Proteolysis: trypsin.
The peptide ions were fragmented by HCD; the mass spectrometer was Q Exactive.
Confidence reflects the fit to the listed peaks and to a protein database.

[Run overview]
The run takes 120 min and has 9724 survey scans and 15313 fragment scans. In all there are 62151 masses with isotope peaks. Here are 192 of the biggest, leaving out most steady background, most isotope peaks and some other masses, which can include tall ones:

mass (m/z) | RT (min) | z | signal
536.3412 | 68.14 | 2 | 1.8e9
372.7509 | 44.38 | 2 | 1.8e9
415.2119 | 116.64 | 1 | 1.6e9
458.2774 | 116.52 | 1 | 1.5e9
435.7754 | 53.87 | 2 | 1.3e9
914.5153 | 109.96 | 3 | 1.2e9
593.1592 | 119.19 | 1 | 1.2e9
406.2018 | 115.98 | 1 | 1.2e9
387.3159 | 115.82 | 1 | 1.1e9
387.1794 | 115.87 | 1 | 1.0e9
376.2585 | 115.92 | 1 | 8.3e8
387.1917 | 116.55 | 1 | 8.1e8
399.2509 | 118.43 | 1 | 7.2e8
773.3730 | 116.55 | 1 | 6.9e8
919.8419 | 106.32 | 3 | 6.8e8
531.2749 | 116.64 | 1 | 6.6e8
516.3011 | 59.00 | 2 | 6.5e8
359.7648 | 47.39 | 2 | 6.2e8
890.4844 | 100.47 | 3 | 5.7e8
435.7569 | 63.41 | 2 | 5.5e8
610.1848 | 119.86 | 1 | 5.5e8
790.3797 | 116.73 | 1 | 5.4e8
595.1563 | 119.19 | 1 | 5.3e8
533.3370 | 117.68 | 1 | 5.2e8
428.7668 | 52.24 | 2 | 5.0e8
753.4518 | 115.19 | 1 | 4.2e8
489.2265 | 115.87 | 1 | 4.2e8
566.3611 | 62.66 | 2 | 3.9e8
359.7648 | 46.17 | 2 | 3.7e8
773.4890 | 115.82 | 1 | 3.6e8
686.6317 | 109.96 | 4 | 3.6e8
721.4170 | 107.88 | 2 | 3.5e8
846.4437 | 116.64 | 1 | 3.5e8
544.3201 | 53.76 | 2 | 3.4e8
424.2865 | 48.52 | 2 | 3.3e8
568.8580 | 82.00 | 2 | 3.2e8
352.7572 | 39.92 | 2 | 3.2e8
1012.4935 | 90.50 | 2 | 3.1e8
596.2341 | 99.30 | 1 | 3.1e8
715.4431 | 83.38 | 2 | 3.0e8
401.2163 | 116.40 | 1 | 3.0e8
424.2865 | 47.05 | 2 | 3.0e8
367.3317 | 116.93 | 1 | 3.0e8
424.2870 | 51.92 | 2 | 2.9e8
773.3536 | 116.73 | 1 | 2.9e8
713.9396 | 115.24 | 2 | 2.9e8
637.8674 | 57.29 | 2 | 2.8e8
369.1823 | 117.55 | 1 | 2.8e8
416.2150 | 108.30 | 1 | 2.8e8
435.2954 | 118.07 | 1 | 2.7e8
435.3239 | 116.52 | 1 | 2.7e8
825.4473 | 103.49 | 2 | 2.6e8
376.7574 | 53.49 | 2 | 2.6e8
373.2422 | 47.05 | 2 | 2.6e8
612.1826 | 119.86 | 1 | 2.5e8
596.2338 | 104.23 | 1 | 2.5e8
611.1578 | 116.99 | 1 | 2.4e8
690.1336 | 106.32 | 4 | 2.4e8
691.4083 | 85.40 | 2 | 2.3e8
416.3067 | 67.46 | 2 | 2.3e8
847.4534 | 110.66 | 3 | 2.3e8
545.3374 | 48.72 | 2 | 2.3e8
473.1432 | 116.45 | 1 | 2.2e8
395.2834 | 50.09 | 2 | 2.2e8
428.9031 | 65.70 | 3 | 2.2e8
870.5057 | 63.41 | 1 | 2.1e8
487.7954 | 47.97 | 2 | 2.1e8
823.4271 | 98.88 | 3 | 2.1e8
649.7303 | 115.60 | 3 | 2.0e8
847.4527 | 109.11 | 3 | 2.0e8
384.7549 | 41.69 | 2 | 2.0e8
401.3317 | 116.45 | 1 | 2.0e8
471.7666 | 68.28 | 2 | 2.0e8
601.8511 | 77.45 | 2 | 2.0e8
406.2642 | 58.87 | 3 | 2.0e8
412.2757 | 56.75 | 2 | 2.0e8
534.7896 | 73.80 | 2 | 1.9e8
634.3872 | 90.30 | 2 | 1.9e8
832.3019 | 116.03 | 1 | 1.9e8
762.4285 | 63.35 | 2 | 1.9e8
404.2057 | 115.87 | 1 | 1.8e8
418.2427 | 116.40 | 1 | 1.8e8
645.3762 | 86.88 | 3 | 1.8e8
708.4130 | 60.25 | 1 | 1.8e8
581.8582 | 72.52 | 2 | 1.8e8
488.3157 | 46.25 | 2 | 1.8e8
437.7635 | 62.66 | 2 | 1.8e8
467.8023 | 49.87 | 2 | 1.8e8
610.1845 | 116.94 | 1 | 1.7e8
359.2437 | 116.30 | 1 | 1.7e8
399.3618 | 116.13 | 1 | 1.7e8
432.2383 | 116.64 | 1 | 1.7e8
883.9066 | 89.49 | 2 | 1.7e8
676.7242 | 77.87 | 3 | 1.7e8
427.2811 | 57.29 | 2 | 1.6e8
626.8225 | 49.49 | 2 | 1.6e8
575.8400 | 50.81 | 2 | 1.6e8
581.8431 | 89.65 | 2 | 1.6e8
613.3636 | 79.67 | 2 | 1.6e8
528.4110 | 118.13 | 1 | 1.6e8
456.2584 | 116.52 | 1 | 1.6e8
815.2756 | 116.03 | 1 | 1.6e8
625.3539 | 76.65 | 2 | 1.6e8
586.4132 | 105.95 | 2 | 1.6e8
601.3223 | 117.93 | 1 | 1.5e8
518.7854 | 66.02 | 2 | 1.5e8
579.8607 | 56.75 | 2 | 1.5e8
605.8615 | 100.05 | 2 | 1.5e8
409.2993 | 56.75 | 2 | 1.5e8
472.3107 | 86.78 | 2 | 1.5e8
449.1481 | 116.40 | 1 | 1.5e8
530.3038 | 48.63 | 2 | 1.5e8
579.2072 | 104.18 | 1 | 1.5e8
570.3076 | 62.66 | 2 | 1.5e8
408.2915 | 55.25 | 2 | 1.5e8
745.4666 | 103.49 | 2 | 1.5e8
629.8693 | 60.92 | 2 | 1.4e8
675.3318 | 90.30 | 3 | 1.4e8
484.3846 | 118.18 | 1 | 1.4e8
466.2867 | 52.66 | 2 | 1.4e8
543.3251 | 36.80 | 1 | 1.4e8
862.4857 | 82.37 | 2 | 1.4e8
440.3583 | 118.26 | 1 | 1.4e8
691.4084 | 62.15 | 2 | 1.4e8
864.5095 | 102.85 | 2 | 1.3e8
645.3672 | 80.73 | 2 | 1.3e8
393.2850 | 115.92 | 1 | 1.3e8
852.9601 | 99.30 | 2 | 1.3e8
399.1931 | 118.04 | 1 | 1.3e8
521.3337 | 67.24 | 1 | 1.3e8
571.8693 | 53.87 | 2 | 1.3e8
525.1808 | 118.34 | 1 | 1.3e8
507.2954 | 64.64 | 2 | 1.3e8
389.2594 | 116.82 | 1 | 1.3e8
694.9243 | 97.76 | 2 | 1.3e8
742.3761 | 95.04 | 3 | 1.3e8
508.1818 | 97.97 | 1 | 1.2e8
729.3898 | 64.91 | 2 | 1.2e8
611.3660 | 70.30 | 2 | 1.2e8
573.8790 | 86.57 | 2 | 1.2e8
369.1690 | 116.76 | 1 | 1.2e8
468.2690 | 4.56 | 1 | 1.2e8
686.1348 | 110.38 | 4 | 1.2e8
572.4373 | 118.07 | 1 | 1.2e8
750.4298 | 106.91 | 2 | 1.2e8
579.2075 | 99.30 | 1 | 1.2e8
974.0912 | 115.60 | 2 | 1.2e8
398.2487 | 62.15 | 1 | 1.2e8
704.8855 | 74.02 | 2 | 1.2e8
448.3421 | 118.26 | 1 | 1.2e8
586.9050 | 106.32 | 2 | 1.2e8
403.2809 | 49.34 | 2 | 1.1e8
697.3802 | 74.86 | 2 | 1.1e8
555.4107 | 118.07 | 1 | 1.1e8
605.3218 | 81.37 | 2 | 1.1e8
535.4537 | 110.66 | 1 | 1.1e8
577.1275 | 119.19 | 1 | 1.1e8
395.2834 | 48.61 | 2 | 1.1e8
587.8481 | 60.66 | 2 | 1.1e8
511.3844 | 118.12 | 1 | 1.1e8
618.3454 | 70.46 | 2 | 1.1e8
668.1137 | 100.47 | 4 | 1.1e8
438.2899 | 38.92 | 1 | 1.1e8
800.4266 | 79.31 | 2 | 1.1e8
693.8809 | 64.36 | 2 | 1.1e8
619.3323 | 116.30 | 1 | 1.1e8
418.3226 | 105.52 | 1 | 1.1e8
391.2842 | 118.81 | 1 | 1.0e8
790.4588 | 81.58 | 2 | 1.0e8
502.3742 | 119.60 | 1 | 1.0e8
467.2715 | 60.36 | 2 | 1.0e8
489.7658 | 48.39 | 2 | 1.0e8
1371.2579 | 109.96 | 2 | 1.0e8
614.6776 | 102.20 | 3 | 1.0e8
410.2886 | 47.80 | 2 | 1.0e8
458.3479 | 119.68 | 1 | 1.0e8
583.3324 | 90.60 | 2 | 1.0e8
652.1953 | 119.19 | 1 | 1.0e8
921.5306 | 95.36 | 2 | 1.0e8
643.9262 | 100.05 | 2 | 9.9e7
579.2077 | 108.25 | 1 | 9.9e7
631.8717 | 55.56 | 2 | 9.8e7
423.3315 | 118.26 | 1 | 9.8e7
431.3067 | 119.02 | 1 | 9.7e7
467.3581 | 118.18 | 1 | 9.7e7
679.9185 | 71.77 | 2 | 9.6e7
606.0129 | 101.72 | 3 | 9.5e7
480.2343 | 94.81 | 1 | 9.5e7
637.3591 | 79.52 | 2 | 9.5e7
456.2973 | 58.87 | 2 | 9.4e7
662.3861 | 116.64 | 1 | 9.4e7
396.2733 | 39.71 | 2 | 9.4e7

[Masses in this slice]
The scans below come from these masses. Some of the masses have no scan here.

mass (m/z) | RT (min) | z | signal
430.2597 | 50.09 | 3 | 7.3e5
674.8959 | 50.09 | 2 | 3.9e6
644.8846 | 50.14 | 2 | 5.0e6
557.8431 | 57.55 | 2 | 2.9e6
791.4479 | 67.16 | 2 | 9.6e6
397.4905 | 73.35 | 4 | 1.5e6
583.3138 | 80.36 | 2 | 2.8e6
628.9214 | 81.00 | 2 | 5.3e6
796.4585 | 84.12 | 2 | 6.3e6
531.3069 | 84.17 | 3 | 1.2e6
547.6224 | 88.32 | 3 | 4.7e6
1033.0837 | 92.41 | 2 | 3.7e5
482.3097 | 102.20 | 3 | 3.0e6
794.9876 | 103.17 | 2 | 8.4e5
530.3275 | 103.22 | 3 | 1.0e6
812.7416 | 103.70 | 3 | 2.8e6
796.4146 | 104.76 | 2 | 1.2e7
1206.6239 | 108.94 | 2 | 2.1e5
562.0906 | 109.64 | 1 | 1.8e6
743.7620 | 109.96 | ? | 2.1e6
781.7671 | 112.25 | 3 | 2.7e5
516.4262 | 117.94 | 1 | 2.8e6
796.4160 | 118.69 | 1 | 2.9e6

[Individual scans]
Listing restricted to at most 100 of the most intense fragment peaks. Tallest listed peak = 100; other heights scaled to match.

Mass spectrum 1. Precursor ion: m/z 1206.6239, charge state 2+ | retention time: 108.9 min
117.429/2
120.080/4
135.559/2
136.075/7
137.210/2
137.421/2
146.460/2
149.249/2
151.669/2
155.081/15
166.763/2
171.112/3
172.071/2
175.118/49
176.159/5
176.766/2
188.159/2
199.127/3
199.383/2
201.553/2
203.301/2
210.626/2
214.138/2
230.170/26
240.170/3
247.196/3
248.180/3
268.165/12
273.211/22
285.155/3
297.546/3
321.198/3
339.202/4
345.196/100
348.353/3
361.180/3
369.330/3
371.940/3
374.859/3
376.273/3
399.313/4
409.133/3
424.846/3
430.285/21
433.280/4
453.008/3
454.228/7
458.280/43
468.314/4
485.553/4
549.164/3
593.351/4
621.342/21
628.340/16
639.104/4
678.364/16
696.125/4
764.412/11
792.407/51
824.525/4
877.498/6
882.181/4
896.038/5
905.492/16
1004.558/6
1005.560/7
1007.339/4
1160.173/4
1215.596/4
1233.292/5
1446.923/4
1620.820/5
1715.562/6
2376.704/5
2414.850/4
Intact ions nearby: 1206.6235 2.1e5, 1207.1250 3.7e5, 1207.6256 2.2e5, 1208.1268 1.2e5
What it could be: {"(tmt)-DLYGNIVLSGGSTMFPGIADR": "99%"}
Fragment matches: {"Imm-F": 120.080, "Imm-Y": 136.075, "internal-PG": 155.081, "internal-GI": 171.112, "internal-GN": 172.071, "y1": 175.118, "tag ion": 230.170, "internal-PGI": 268.165, "internal-GNI": 285.155, "internal-PGIA": 339.202, "b1": 345.196, "y3": 361.180, "a2": 430.285, "internal-PGIAD": 454.228, "b2": 458.280, "a3": 593.351, "b3": 621.342, "y6": 628.340, "b4": 678.364, "a5": 764.412, "b5": 792.407, "a6": 877.498, "b6": 905.492, "b7": 1004.558, "b7 13C": 1005.560}

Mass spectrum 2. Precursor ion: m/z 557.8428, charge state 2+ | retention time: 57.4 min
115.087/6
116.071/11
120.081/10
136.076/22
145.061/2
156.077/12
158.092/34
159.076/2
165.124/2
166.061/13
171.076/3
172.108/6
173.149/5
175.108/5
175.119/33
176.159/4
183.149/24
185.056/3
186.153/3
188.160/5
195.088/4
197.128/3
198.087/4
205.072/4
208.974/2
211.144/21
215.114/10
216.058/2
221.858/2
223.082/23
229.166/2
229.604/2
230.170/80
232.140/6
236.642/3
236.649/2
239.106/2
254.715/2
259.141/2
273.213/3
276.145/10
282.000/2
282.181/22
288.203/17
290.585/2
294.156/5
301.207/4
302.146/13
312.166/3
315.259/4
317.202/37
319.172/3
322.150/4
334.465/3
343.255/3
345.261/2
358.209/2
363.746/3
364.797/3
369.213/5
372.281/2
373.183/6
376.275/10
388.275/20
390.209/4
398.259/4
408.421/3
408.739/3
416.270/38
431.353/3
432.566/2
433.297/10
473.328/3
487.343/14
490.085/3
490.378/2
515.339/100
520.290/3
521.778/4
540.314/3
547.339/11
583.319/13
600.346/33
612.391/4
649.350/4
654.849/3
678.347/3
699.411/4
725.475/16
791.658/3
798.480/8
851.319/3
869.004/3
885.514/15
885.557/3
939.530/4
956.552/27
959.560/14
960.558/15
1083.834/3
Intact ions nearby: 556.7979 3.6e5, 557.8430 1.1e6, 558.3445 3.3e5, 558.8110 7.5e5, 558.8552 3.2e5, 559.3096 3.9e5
What it could be: {"(tmt)-SVVPIASGR": "99%"}
Fragment matches: {"internal-SG": 145.061, "y1-NH3": 158.092, "internal-AS": 159.076, "y1": 175.119, "internal-PI-CO": 183.149, "internal-VP": 197.128, "internal-PI": 211.144, "y2-NH3": 215.114, "tag ion": 230.170, "y2": 232.140, "internal-PIA": 282.181, "y3-NH3": 302.146, "b1": 317.202, "y3": 319.172, "internal-PIAS": 369.213, "y4-NH3": 373.183, "a2": 388.275, "y4": 390.209, "b2-H2O": 398.259, "b2": 416.270, "a3": 487.343, "b3": 515.339, "y6-NH3": 583.319, "y6": 600.346, "b4": 612.391, "y7": 699.411, "b5": 725.475, "y8": 798.480}

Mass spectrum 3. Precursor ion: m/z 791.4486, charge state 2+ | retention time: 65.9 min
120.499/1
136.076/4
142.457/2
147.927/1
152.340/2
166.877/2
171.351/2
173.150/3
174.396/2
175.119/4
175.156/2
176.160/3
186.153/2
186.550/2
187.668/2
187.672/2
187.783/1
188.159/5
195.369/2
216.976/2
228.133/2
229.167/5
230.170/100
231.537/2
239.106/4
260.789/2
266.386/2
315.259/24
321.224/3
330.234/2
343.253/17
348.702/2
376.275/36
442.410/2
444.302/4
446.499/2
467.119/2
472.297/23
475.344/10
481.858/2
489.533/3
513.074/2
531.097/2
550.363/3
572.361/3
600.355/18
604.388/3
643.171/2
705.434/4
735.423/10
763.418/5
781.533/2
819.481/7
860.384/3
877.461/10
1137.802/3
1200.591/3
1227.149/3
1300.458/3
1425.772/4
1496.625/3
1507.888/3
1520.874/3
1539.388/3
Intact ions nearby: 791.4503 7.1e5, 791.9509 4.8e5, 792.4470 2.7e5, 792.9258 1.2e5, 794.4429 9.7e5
What it could be: {"(tmt)-IEQYNTEVK(tmt)": "99%"}
Fragment matches: {"Imm-Y": 136.076, "tag ion": 230.170, "a1": 315.259, "b1": 343.253, "y1": 376.275, "a2": 444.302, "b2": 472.297, "y2": 475.344, "a3": 572.361, "b3": 600.355, "y3": 604.388, "y4": 705.434, "a4": 735.423, "b4": 763.418, "y5": 819.481, "b5": 877.461}

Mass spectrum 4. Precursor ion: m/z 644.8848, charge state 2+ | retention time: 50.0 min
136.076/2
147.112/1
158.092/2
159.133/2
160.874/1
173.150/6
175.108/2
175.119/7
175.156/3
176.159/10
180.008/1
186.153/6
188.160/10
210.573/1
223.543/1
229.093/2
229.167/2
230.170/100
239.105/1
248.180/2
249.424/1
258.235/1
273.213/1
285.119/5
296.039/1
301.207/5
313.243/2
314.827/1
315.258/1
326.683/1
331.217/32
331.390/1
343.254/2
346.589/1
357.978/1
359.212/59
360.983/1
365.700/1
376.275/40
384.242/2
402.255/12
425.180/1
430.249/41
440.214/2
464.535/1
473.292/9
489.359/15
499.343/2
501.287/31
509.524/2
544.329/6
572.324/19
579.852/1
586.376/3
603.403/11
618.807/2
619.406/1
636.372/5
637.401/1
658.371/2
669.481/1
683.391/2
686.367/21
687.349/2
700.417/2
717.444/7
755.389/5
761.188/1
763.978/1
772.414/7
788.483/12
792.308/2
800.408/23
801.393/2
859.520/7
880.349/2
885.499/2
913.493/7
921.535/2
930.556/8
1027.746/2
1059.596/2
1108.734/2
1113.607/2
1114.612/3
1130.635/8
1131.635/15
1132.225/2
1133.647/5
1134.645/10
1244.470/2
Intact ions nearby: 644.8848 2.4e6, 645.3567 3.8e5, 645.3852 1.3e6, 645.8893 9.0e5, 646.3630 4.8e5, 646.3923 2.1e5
What it could be: {"(tmt)-EAAANNLK(tmt)": "99%"}
Fragment matches: {"internal-NN": 229.093, "tag ion": 230.170, "a1": 331.217, "b1": 359.212, "y1": 376.275, "a2": 402.255, "b2": 430.249, "a3": 473.292, "y2": 489.359, "b3": 501.287, "a4": 544.329, "b4": 572.324, "y3-NH3": 586.376, "y3": 603.403, "prec-NH3++": 636.372, "a5": 658.371, "b5": 686.367, "y4-NH3": 700.417, "y4": 717.444, "a6": 772.414, "y5": 788.483, "b6": 800.408, "y6": 859.520, "a7": 885.499, "b7": 913.493, "y7": 930.556}

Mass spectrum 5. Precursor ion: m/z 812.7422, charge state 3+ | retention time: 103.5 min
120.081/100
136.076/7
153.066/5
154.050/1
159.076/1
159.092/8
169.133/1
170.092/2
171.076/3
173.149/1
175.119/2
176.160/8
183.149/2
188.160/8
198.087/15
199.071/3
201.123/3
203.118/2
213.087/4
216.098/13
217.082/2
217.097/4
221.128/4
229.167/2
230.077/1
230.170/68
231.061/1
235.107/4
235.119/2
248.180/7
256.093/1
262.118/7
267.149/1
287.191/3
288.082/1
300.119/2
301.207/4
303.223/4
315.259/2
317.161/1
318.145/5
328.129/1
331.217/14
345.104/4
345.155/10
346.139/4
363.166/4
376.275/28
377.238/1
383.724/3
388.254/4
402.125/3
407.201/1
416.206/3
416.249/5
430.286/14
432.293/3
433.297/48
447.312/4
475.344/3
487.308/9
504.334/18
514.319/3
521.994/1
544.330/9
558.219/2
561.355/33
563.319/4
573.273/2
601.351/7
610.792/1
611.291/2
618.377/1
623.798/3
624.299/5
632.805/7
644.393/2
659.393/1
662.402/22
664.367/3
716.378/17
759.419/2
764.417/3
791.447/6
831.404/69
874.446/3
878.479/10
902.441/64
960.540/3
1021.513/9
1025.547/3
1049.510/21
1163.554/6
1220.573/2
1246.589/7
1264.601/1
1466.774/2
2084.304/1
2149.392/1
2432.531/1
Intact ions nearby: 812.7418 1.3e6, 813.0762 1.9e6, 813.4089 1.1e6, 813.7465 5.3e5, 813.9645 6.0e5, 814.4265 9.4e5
What it could be: {"(tmt)-TVGGGDDAFNTFFSETGAGK(tmt)": "99%"}
Fragment matches: {"Imm-F": 120.081, "internal-TG": 159.076, "internal-NT-H2O": 198.087, "internal-SE-H2O": 199.071, "internal-NT": 216.098, "internal-SE": 217.082, "internal-FS-H2O": 217.097, "internal-GGD": 230.077, "tag ion": 230.170, "internal-DD": 231.061, "internal-FS": 235.107, "internal-FN": 262.118, "internal-GDD": 288.082, "a1": 303.223, "b1": 331.217, "internal-GGDD": 345.104, "internal-FNT-H2O": 345.155, "internal-FNT": 363.166, "y1": 376.275, "b2": 430.286, "y2": 433.297, "b3": 487.308, "y3": 504.334, "b4": 544.330, "y4": 561.355, "b5": 601.351, "y5-H2O": 644.393, "y5": 662.402, "b6": 716.378, "y6": 791.447, "b7": 831.404, "a8": 874.446, "y7": 878.479, "b8": 902.441, "a9": 1021.513, "y8": 1025.547, "b9": 1049.510, "b10": 1163.554, "b11-H2O": 1246.589, "b11": 1264.601}

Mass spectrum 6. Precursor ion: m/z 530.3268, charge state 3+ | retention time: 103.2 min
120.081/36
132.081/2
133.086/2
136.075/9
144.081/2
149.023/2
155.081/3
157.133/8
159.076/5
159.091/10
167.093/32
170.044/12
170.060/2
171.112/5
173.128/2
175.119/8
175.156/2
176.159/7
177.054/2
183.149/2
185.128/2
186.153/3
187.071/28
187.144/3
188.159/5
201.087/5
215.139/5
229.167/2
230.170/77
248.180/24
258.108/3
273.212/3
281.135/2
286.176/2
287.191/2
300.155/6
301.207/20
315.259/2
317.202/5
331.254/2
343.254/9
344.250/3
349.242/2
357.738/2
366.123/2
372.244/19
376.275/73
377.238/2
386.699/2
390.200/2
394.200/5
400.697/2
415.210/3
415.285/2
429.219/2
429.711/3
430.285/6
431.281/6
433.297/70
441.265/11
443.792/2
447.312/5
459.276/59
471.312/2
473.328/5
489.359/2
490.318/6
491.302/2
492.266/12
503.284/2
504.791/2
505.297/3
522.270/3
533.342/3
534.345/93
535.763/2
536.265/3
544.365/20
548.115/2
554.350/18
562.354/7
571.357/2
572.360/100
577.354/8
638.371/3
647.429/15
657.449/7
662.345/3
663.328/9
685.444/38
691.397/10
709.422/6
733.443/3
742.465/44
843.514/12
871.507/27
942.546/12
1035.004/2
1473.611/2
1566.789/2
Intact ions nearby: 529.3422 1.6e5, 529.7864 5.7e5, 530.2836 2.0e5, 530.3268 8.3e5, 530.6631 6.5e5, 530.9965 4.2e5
What it could be: {"(tmt)-AASLLGEALTGK(tmt)": "99%"}
Fragment matches: {"internal-AL-CO": 157.133, "internal-AS": 159.076, "internal-LG": 171.112, "internal-AL": 185.128, "internal-GE": 187.071, "internal-LT-CO": 187.144, "internal-EA": 201.087, "internal-LT": 215.139, "tag ion": 230.170, "internal-GEA": 258.108, "a1": 273.212, "internal-ALT": 286.176, "internal-LGE": 300.155, "b1": 301.207, "a2": 344.250, "b2": 372.244, "y1": 376.275, "y2-H2O": 415.285, "a3": 431.281, "y2": 433.297, "b3-H2O": 441.265, "b3": 459.276, "y3": 534.345, "a4": 544.365, "b4-H2O": 554.350, "b4": 572.360, "y4": 647.429, "a5": 657.449, "b5": 685.444, "b6": 742.465, "a7": 843.514, "b7": 871.507, "b8": 942.546}

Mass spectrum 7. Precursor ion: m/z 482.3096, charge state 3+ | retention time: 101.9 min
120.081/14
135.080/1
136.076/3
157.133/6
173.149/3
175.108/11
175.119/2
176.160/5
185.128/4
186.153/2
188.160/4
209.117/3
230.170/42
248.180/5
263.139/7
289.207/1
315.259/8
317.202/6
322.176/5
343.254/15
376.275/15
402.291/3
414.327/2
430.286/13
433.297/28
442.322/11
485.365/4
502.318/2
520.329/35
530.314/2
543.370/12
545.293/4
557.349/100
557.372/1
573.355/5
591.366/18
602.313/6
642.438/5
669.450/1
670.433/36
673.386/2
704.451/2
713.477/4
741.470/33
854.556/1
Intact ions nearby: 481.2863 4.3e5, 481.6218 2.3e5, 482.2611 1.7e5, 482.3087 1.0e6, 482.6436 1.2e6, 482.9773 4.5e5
What it could be: {"(tmt)-LVDLALASGK(tmt)": "99%"}
Fragment matches: {"internal-LA-CO": 157.133, "internal-LA": 185.128, "tag ion": 230.170, "a1": 315.259, "b1": 343.254, "y1": 376.275, "a2": 414.327, "y2": 433.297, "b2": 442.322, "y3-H2O": 502.318, "y3": 520.329, "b3": 557.349, "y4-H2O": 573.355, "y4": 591.366, "a4": 642.438, "b4": 670.433, "y5": 704.451, "a5": 713.477, "b5": 741.470, "b6": 854.556}

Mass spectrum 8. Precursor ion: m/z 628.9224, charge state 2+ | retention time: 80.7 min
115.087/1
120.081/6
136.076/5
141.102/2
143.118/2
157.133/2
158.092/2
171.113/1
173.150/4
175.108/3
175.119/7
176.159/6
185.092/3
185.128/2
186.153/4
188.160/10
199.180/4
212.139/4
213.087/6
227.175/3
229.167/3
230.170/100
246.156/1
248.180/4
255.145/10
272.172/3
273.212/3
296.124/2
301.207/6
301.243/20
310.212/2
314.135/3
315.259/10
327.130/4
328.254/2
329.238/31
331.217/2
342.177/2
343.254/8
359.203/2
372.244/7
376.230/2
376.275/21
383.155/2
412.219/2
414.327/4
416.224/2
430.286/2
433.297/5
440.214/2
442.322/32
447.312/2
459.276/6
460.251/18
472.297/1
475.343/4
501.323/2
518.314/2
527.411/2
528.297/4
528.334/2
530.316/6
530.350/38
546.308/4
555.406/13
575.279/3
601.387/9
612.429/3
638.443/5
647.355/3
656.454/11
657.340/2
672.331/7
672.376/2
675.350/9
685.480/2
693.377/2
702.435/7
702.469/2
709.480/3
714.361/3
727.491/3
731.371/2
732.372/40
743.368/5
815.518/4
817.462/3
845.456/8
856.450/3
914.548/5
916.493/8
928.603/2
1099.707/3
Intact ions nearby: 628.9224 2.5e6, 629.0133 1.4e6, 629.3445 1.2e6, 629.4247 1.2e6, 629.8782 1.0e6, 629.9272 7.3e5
What it could be: {"(tmt)-VIITAPGK(tmt)": "50%", "(tmt)-VLITAPGK(tmt)": "50%"}
The I/L forms fit the peaks equally well.
Fragment matches (best match): {"tag ion": 230.170, "a1": 301.243, "b1": 329.238, "y1": 376.275, "a2": 414.327, "y2": 433.297, "b2": 442.322, "a3": 527.411, "y3": 530.350, "b3": 555.406, "y4": 601.387, "b4-H2O": 638.443, "b4": 656.454, "y5": 702.435, "b5-H2O": 709.480, "b5": 727.491, "y6": 815.518, "y7": 928.603}

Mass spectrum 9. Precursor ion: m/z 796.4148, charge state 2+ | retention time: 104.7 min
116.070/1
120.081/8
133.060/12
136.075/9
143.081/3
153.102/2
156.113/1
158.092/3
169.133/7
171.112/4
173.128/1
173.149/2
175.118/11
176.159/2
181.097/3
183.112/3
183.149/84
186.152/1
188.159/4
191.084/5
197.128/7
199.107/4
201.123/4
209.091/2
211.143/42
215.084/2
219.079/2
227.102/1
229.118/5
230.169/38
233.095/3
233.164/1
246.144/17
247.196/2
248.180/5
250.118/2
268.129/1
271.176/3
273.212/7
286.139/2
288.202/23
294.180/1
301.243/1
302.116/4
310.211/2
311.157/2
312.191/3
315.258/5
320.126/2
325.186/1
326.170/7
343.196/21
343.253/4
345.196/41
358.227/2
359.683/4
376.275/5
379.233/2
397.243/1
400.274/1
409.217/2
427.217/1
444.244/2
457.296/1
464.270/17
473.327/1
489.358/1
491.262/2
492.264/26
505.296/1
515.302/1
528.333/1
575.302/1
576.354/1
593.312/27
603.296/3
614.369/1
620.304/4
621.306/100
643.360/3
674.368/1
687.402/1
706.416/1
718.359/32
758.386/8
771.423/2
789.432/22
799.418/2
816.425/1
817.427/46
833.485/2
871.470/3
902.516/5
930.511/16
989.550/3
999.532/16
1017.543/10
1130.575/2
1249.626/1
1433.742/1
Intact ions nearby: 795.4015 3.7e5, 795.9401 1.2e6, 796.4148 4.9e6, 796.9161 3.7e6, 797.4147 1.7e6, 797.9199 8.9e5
What it could be: {"(tmt)-DFEPVLSMTPLN": "99%"}
Fragment matches: {"Imm-F": 120.081, "y1": 133.060, "internal-PV-CO": 169.133, "internal-TP-CO": 171.112, "internal-LS-CO": 173.128, "internal-TP-H2O": 181.097, "internal-LS-H2O": 183.112, "internal-PL-CO": 183.149, "internal-SM-CO": 191.084, "internal-PV": 197.128, "internal-TP": 199.107, "internal-LS": 201.123, "internal-EP-H2O": 209.091, "internal-PL": 211.143, "internal-MT-H2O": 215.084, "internal-SM": 219.079, "internal-EP": 227.102, "y2-NH3": 229.118, "tag ion": 230.169, "internal-MT": 233.095, "y2": 246.144, "internal-TPL-H2O": 294.180, "internal-SMT-H2O": 302.116, "internal-PVL": 310.211, "internal-TPL": 312.191, "internal-SMT": 320.126, "y3-H2O": 325.186, "y3-NH3": 326.170, "y3": 343.196, "b1": 345.196, "internal-PVLS": 397.243, "y4-NH3": 427.217, "y4": 444.244, "a2": 464.270, "b2": 492.264, "a3": 593.312, "b3-H2O": 603.296, "b3": 621.306, "b4": 718.359, "a5": 789.432, "b5-H2O": 799.418, "b5": 817.427, "a6": 902.516, "b6": 930.511, "a7": 989.550, "b7-H2O": 999.532, "b7": 1017.543, "b8-H2O": 1130.575, "b9": 1249.626}

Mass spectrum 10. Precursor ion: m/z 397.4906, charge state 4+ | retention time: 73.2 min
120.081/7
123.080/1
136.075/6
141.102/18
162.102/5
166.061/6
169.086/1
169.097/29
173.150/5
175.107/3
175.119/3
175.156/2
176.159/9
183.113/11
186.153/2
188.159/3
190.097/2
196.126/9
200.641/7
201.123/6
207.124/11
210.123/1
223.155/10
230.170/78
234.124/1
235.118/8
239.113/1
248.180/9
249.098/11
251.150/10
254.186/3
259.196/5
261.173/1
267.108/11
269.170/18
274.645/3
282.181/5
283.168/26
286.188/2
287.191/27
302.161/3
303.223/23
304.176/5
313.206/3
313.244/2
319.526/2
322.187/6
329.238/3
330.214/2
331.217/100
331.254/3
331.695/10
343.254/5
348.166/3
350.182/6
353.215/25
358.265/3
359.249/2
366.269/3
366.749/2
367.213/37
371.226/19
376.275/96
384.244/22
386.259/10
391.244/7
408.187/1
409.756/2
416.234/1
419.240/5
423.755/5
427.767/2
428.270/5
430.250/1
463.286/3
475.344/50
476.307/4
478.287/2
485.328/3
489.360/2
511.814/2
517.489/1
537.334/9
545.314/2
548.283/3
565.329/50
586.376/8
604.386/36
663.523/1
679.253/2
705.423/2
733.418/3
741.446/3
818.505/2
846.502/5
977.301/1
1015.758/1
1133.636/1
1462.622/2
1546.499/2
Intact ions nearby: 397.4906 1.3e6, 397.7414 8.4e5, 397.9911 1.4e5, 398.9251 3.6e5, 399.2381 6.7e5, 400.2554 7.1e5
What it could be: {"(tmt)-TPHPALHEVK(tmt)": "99%"}
Fragment matches: {"internal-PA-CO": 141.102, "internal-PA": 169.097, "internal-PH-CO": 207.124, "internal-LH-CO": 223.155, "tag ion": 230.170, "internal-PH": 235.118, "internal-HE-CO": 239.113, "internal-HE-H2O": 249.098, "internal-LH": 251.150, "internal-HE": 267.108, "internal-PAL": 282.181, "b3++": 283.168, "a1": 303.223, "internal-ALH": 322.187, "b1": 331.217, "b4++": 331.695, "y1-H2O": 358.265, "y1-NH3": 359.249, "b5++": 367.213, "y4++": 371.226, "y1": 376.275, "internal-HPAL": 419.240, "b6++": 423.755, "y5++": 427.767, "b2": 428.270, "y6++": 463.286, "y2": 475.344, "y7++": 511.814, "a3": 537.334, "internal-PALHE": 548.283, "b3": 565.329, "y3-H2O": 586.376, "y3": 604.386, "a5": 705.423, "b5": 733.418, "y4": 741.446, "a6": 818.505, "b6": 846.502}

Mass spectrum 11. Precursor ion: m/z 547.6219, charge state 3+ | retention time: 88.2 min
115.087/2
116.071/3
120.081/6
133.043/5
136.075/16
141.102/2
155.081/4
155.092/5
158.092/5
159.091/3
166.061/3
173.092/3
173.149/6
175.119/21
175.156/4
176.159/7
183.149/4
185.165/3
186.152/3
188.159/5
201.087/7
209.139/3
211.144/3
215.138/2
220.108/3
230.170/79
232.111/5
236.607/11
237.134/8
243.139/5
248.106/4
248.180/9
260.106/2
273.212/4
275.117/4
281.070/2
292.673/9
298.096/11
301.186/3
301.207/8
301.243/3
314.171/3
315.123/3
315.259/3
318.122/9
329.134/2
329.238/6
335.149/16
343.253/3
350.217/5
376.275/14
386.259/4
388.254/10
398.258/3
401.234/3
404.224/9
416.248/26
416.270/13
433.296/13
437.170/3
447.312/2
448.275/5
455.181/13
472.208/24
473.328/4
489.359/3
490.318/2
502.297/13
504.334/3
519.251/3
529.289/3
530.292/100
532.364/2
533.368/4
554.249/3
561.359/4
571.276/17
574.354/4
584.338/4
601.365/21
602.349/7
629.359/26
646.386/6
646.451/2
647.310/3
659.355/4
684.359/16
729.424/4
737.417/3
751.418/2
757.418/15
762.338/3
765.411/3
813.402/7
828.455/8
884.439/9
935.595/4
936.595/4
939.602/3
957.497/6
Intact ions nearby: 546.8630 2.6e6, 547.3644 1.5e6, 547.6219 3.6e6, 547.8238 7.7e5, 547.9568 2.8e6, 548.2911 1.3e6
What it could be: {"(tmt)-WNVQAEIVHC(cam)R": "99%"}
Fragment matches: {"Imm-C(cam)": 133.043, "y1-NH3": 158.092, "Imm-W": 159.091, "internal-AE-CO": 173.092, "y1": 175.119, "internal-AE": 201.087, "internal-VH-CO": 209.139, "tag ion": 230.170, "y3++": 236.607, "internal-VH": 237.134, "internal-HC(cam)": 298.096, "internal-AEI": 314.171, "y2-NH3": 318.122, "y2": 335.149, "internal-IVH": 350.217, "a1": 388.254, "b1": 416.248, "y3-NH3": 455.181, "y3": 472.208, "a2": 502.297, "b2": 530.292, "y4-NH3": 554.249, "y4": 571.276, "a3": 601.365, "b3": 629.359, "y5": 684.359, "a4": 729.424, "b4": 757.418, "y6": 813.402, "b5": 828.455, "y7": 884.439, "b6": 957.497}

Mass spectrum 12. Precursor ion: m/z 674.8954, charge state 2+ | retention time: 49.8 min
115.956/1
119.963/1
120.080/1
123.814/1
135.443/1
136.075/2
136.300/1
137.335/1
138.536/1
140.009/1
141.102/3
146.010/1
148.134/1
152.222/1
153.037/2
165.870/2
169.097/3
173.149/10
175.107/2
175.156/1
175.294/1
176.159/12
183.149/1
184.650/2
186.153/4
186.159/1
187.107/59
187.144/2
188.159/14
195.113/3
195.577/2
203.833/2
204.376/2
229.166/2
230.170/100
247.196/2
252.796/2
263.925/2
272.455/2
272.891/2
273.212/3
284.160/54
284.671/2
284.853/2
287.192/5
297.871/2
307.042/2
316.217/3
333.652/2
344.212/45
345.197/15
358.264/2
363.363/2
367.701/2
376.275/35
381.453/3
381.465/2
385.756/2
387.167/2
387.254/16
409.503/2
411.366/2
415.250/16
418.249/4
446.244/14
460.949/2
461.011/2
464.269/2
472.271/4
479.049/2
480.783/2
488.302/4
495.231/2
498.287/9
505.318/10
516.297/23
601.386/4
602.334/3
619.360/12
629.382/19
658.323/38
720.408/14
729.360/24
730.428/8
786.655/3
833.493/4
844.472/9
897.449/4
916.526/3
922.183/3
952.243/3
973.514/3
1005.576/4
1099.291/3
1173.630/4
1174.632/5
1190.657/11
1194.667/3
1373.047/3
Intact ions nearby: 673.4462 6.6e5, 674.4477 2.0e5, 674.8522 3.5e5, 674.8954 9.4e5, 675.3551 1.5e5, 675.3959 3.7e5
What it could be: {"(tmt)-NATLTNEK(tmt)": "99%"}
Fragment matches: {"tag ion": 230.170, "a1": 316.217, "b1": 344.212, "y1-H2O": 358.264, "y1": 376.275, "a2": 387.254, "b2": 415.250, "a3": 488.302, "b3-H2O": 498.287, "y2": 505.318, "b3": 516.297, "a4": 601.386, "y3-NH3": 602.334, "y3": 619.360, "b4": 629.382, "y4": 720.408, "b5": 730.428, "y5": 833.493, "b6": 844.472, "y6-H2O": 916.526, "b7": 973.514, "y7": 1005.576}

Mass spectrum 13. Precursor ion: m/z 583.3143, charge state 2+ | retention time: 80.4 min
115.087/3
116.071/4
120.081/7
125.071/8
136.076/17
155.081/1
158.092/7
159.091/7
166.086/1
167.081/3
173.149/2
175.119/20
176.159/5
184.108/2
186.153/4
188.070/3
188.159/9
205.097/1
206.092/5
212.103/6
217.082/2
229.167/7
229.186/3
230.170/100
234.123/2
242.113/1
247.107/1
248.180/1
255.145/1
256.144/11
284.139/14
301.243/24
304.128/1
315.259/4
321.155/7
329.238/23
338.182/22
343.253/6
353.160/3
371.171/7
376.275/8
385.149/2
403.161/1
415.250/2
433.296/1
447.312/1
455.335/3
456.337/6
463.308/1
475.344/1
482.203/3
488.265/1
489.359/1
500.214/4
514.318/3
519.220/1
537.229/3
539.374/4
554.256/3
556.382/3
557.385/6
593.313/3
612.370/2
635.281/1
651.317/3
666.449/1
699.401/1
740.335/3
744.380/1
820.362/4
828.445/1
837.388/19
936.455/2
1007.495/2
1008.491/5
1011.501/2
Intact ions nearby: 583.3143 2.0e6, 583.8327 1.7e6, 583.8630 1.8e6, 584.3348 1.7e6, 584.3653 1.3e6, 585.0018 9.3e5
What it could be: {"(tmt)-VPWSEYR": "99%"}
Fragment matches: {"Imm-Y": 136.076, "y1-NH3": 158.092, "Imm-W": 159.091, "y1": 175.119, "tag ion": 230.170, "a1": 301.243, "y2-NH3": 321.155, "b1": 329.238, "y2": 338.182, "internal-PWS-H2O": 353.160, "internal-PWS": 371.171, "internal-WSE-H2O": 385.149, "internal-WSE": 403.161, "internal-PWSE": 500.214, "y4-NH3": 537.229, "y4": 554.256, "b3": 612.370, "b4": 699.401, "y5": 740.335, "y6-NH3": 820.362, "b5": 828.445, "y6": 837.388}

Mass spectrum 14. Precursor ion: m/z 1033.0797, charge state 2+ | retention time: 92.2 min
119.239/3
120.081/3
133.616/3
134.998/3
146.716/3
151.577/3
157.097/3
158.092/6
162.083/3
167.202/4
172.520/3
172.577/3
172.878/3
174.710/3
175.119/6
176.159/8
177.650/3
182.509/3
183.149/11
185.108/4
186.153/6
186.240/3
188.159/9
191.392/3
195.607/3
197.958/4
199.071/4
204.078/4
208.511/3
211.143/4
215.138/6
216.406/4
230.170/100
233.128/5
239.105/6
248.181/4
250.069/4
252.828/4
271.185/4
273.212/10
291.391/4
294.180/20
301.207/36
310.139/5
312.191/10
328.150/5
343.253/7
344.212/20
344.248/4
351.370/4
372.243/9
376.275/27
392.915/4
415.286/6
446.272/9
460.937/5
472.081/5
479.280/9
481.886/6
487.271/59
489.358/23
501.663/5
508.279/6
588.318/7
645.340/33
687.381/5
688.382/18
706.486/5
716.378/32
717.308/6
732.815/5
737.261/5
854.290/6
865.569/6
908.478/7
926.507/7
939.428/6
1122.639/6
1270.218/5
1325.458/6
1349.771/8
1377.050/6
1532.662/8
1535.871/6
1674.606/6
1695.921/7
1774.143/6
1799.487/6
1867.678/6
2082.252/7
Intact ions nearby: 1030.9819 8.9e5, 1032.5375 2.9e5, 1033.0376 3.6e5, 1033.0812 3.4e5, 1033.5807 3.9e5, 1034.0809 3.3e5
What it could be: {"(tmt)-AADTGAPITIPVGPETLGR": "99%"}
Fragment matches: {"y1-NH3": 158.092, "y1": 175.119, "tag ion": 230.170, "a1": 273.212, "internal-PIT-H2O": 294.180, "b1": 301.207, "internal-PET-H2O": 310.139, "internal-PIT": 312.191, "internal-PET": 328.150, "a2": 344.248, "b2": 372.243, "y4": 446.272, "b3": 487.271, "b4": 588.318, "b5": 645.340, "a6": 688.382, "b6": 716.378, "y9-NH3": 908.478, "b8": 926.507, "b10-H2O": 1122.639, "y13": 1349.771}

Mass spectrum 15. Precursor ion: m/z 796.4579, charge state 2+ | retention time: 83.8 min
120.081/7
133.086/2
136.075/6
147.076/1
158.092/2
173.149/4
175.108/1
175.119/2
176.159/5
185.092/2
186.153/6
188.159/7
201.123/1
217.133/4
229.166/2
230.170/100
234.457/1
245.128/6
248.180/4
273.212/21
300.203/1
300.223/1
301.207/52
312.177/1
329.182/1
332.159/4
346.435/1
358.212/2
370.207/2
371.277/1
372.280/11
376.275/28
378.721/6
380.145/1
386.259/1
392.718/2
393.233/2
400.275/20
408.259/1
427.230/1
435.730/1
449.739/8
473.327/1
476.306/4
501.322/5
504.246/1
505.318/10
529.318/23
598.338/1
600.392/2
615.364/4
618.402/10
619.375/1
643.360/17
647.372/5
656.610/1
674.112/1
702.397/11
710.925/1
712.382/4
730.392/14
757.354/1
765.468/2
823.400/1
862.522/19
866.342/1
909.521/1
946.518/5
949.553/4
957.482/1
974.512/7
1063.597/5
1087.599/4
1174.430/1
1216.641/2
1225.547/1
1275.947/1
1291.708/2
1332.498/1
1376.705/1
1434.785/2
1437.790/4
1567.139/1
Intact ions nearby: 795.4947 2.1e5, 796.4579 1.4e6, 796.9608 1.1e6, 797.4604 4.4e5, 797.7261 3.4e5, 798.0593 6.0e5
What it could be: {"(tmt)-AVENSPFLEK(tmt)": "99%"}
Fragment matches: {"Imm-F": 120.081, "internal-SP": 185.092, "internal-PF-CO": 217.133, "tag ion": 230.170, "internal-PF": 245.128, "a1": 273.212, "b1": 301.207, "internal-SPF": 332.159, "internal-PFL": 358.212, "a2": 372.280, "y1": 376.275, "b2": 400.275, "a3": 501.322, "y2": 505.318, "b3": 529.318, "y3-H2O": 600.392, "a4": 615.364, "y3": 618.402, "b4": 643.360, "a5": 702.397, "b5-H2O": 712.382, "b5": 730.392, "y4": 765.468, "y5": 862.522, "a7": 946.518, "y6": 949.553, "b7-NH3": 957.482, "b7": 974.512, "y7": 1063.597, "b8": 1087.599, "b9": 1216.641, "y9": 1291.708}

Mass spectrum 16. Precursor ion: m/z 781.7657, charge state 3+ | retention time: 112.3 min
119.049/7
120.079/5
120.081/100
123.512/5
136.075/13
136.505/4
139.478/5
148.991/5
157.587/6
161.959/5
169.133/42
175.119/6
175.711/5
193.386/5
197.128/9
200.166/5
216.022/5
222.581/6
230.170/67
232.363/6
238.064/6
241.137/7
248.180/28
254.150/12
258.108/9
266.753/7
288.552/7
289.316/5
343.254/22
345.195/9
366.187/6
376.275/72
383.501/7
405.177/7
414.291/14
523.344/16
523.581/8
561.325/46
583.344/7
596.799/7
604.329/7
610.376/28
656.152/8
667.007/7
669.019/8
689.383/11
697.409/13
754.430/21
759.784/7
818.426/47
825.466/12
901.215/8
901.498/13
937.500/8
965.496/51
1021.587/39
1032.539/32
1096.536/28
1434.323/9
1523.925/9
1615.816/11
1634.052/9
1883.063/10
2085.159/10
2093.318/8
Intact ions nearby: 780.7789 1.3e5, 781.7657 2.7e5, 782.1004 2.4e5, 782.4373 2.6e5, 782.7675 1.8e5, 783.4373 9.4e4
What it could be: {"(tmt)-LAM(ox)QEFMILP(ox)VGAASFK(tmt)": "99%"}
Fragment matches: {"Imm-F": 120.081, "tag ion": 230.170, "internal-QE": 258.108, "b1": 343.254, "y1": 376.275, "internal-QEF": 405.177, "b2": 414.291, "y2": 523.344, "b3": 561.325, "y3": 610.376, "b4": 689.383, "y12-H2O++": 754.430, "b5": 818.426, "b6-CH4SO": 901.498, "a6": 937.500, "b6": 965.496, "y8": 1021.587, "b7-CH4SO": 1032.539, "b7": 1096.536}

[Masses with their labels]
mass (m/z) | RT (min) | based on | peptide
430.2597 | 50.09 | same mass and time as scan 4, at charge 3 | (tmt)-EAAANNLK(tmt)
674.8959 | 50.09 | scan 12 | (tmt)-NATLTNEK(tmt)
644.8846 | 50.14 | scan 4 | (tmt)-EAAANNLK(tmt)
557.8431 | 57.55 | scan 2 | (tmt)-SVVPIASGR
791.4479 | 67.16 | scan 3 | (tmt)-IEQYNTEVK(tmt)
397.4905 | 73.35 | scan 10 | (tmt)-TPHPALHEVK(tmt)
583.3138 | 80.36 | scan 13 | (tmt)-VPWSEYR
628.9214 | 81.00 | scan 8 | (tmt)-VIITAPGK(tmt) (I or L uncertain)
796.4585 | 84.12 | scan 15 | (tmt)-AVENSPFLEK(tmt)
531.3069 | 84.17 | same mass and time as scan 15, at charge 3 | (tmt)-AVENSPFLEK(tmt)
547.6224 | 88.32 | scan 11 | (tmt)-WNVQAEIVHC(cam)R
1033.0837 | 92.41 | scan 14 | (tmt)-AADTGAPITIPVGPETLGR
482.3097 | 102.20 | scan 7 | (tmt)-LVDLALASGK(tmt)
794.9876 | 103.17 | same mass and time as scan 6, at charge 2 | (tmt)-AASLLGEALTGK(tmt)
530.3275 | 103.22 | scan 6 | (tmt)-AASLLGEALTGK(tmt)
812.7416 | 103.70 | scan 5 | (tmt)-TVGGGDDAFNTFFSETGAGK(tmt)
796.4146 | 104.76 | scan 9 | (tmt)-DFEPVLSMTPLN
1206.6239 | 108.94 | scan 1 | (tmt)-DLYGNIVLSGGSTMFPGIADR
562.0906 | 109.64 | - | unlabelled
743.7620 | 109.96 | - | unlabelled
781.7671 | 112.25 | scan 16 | (tmt)-LAM(ox)QEFMILP(ox)VGAASFK(tmt)
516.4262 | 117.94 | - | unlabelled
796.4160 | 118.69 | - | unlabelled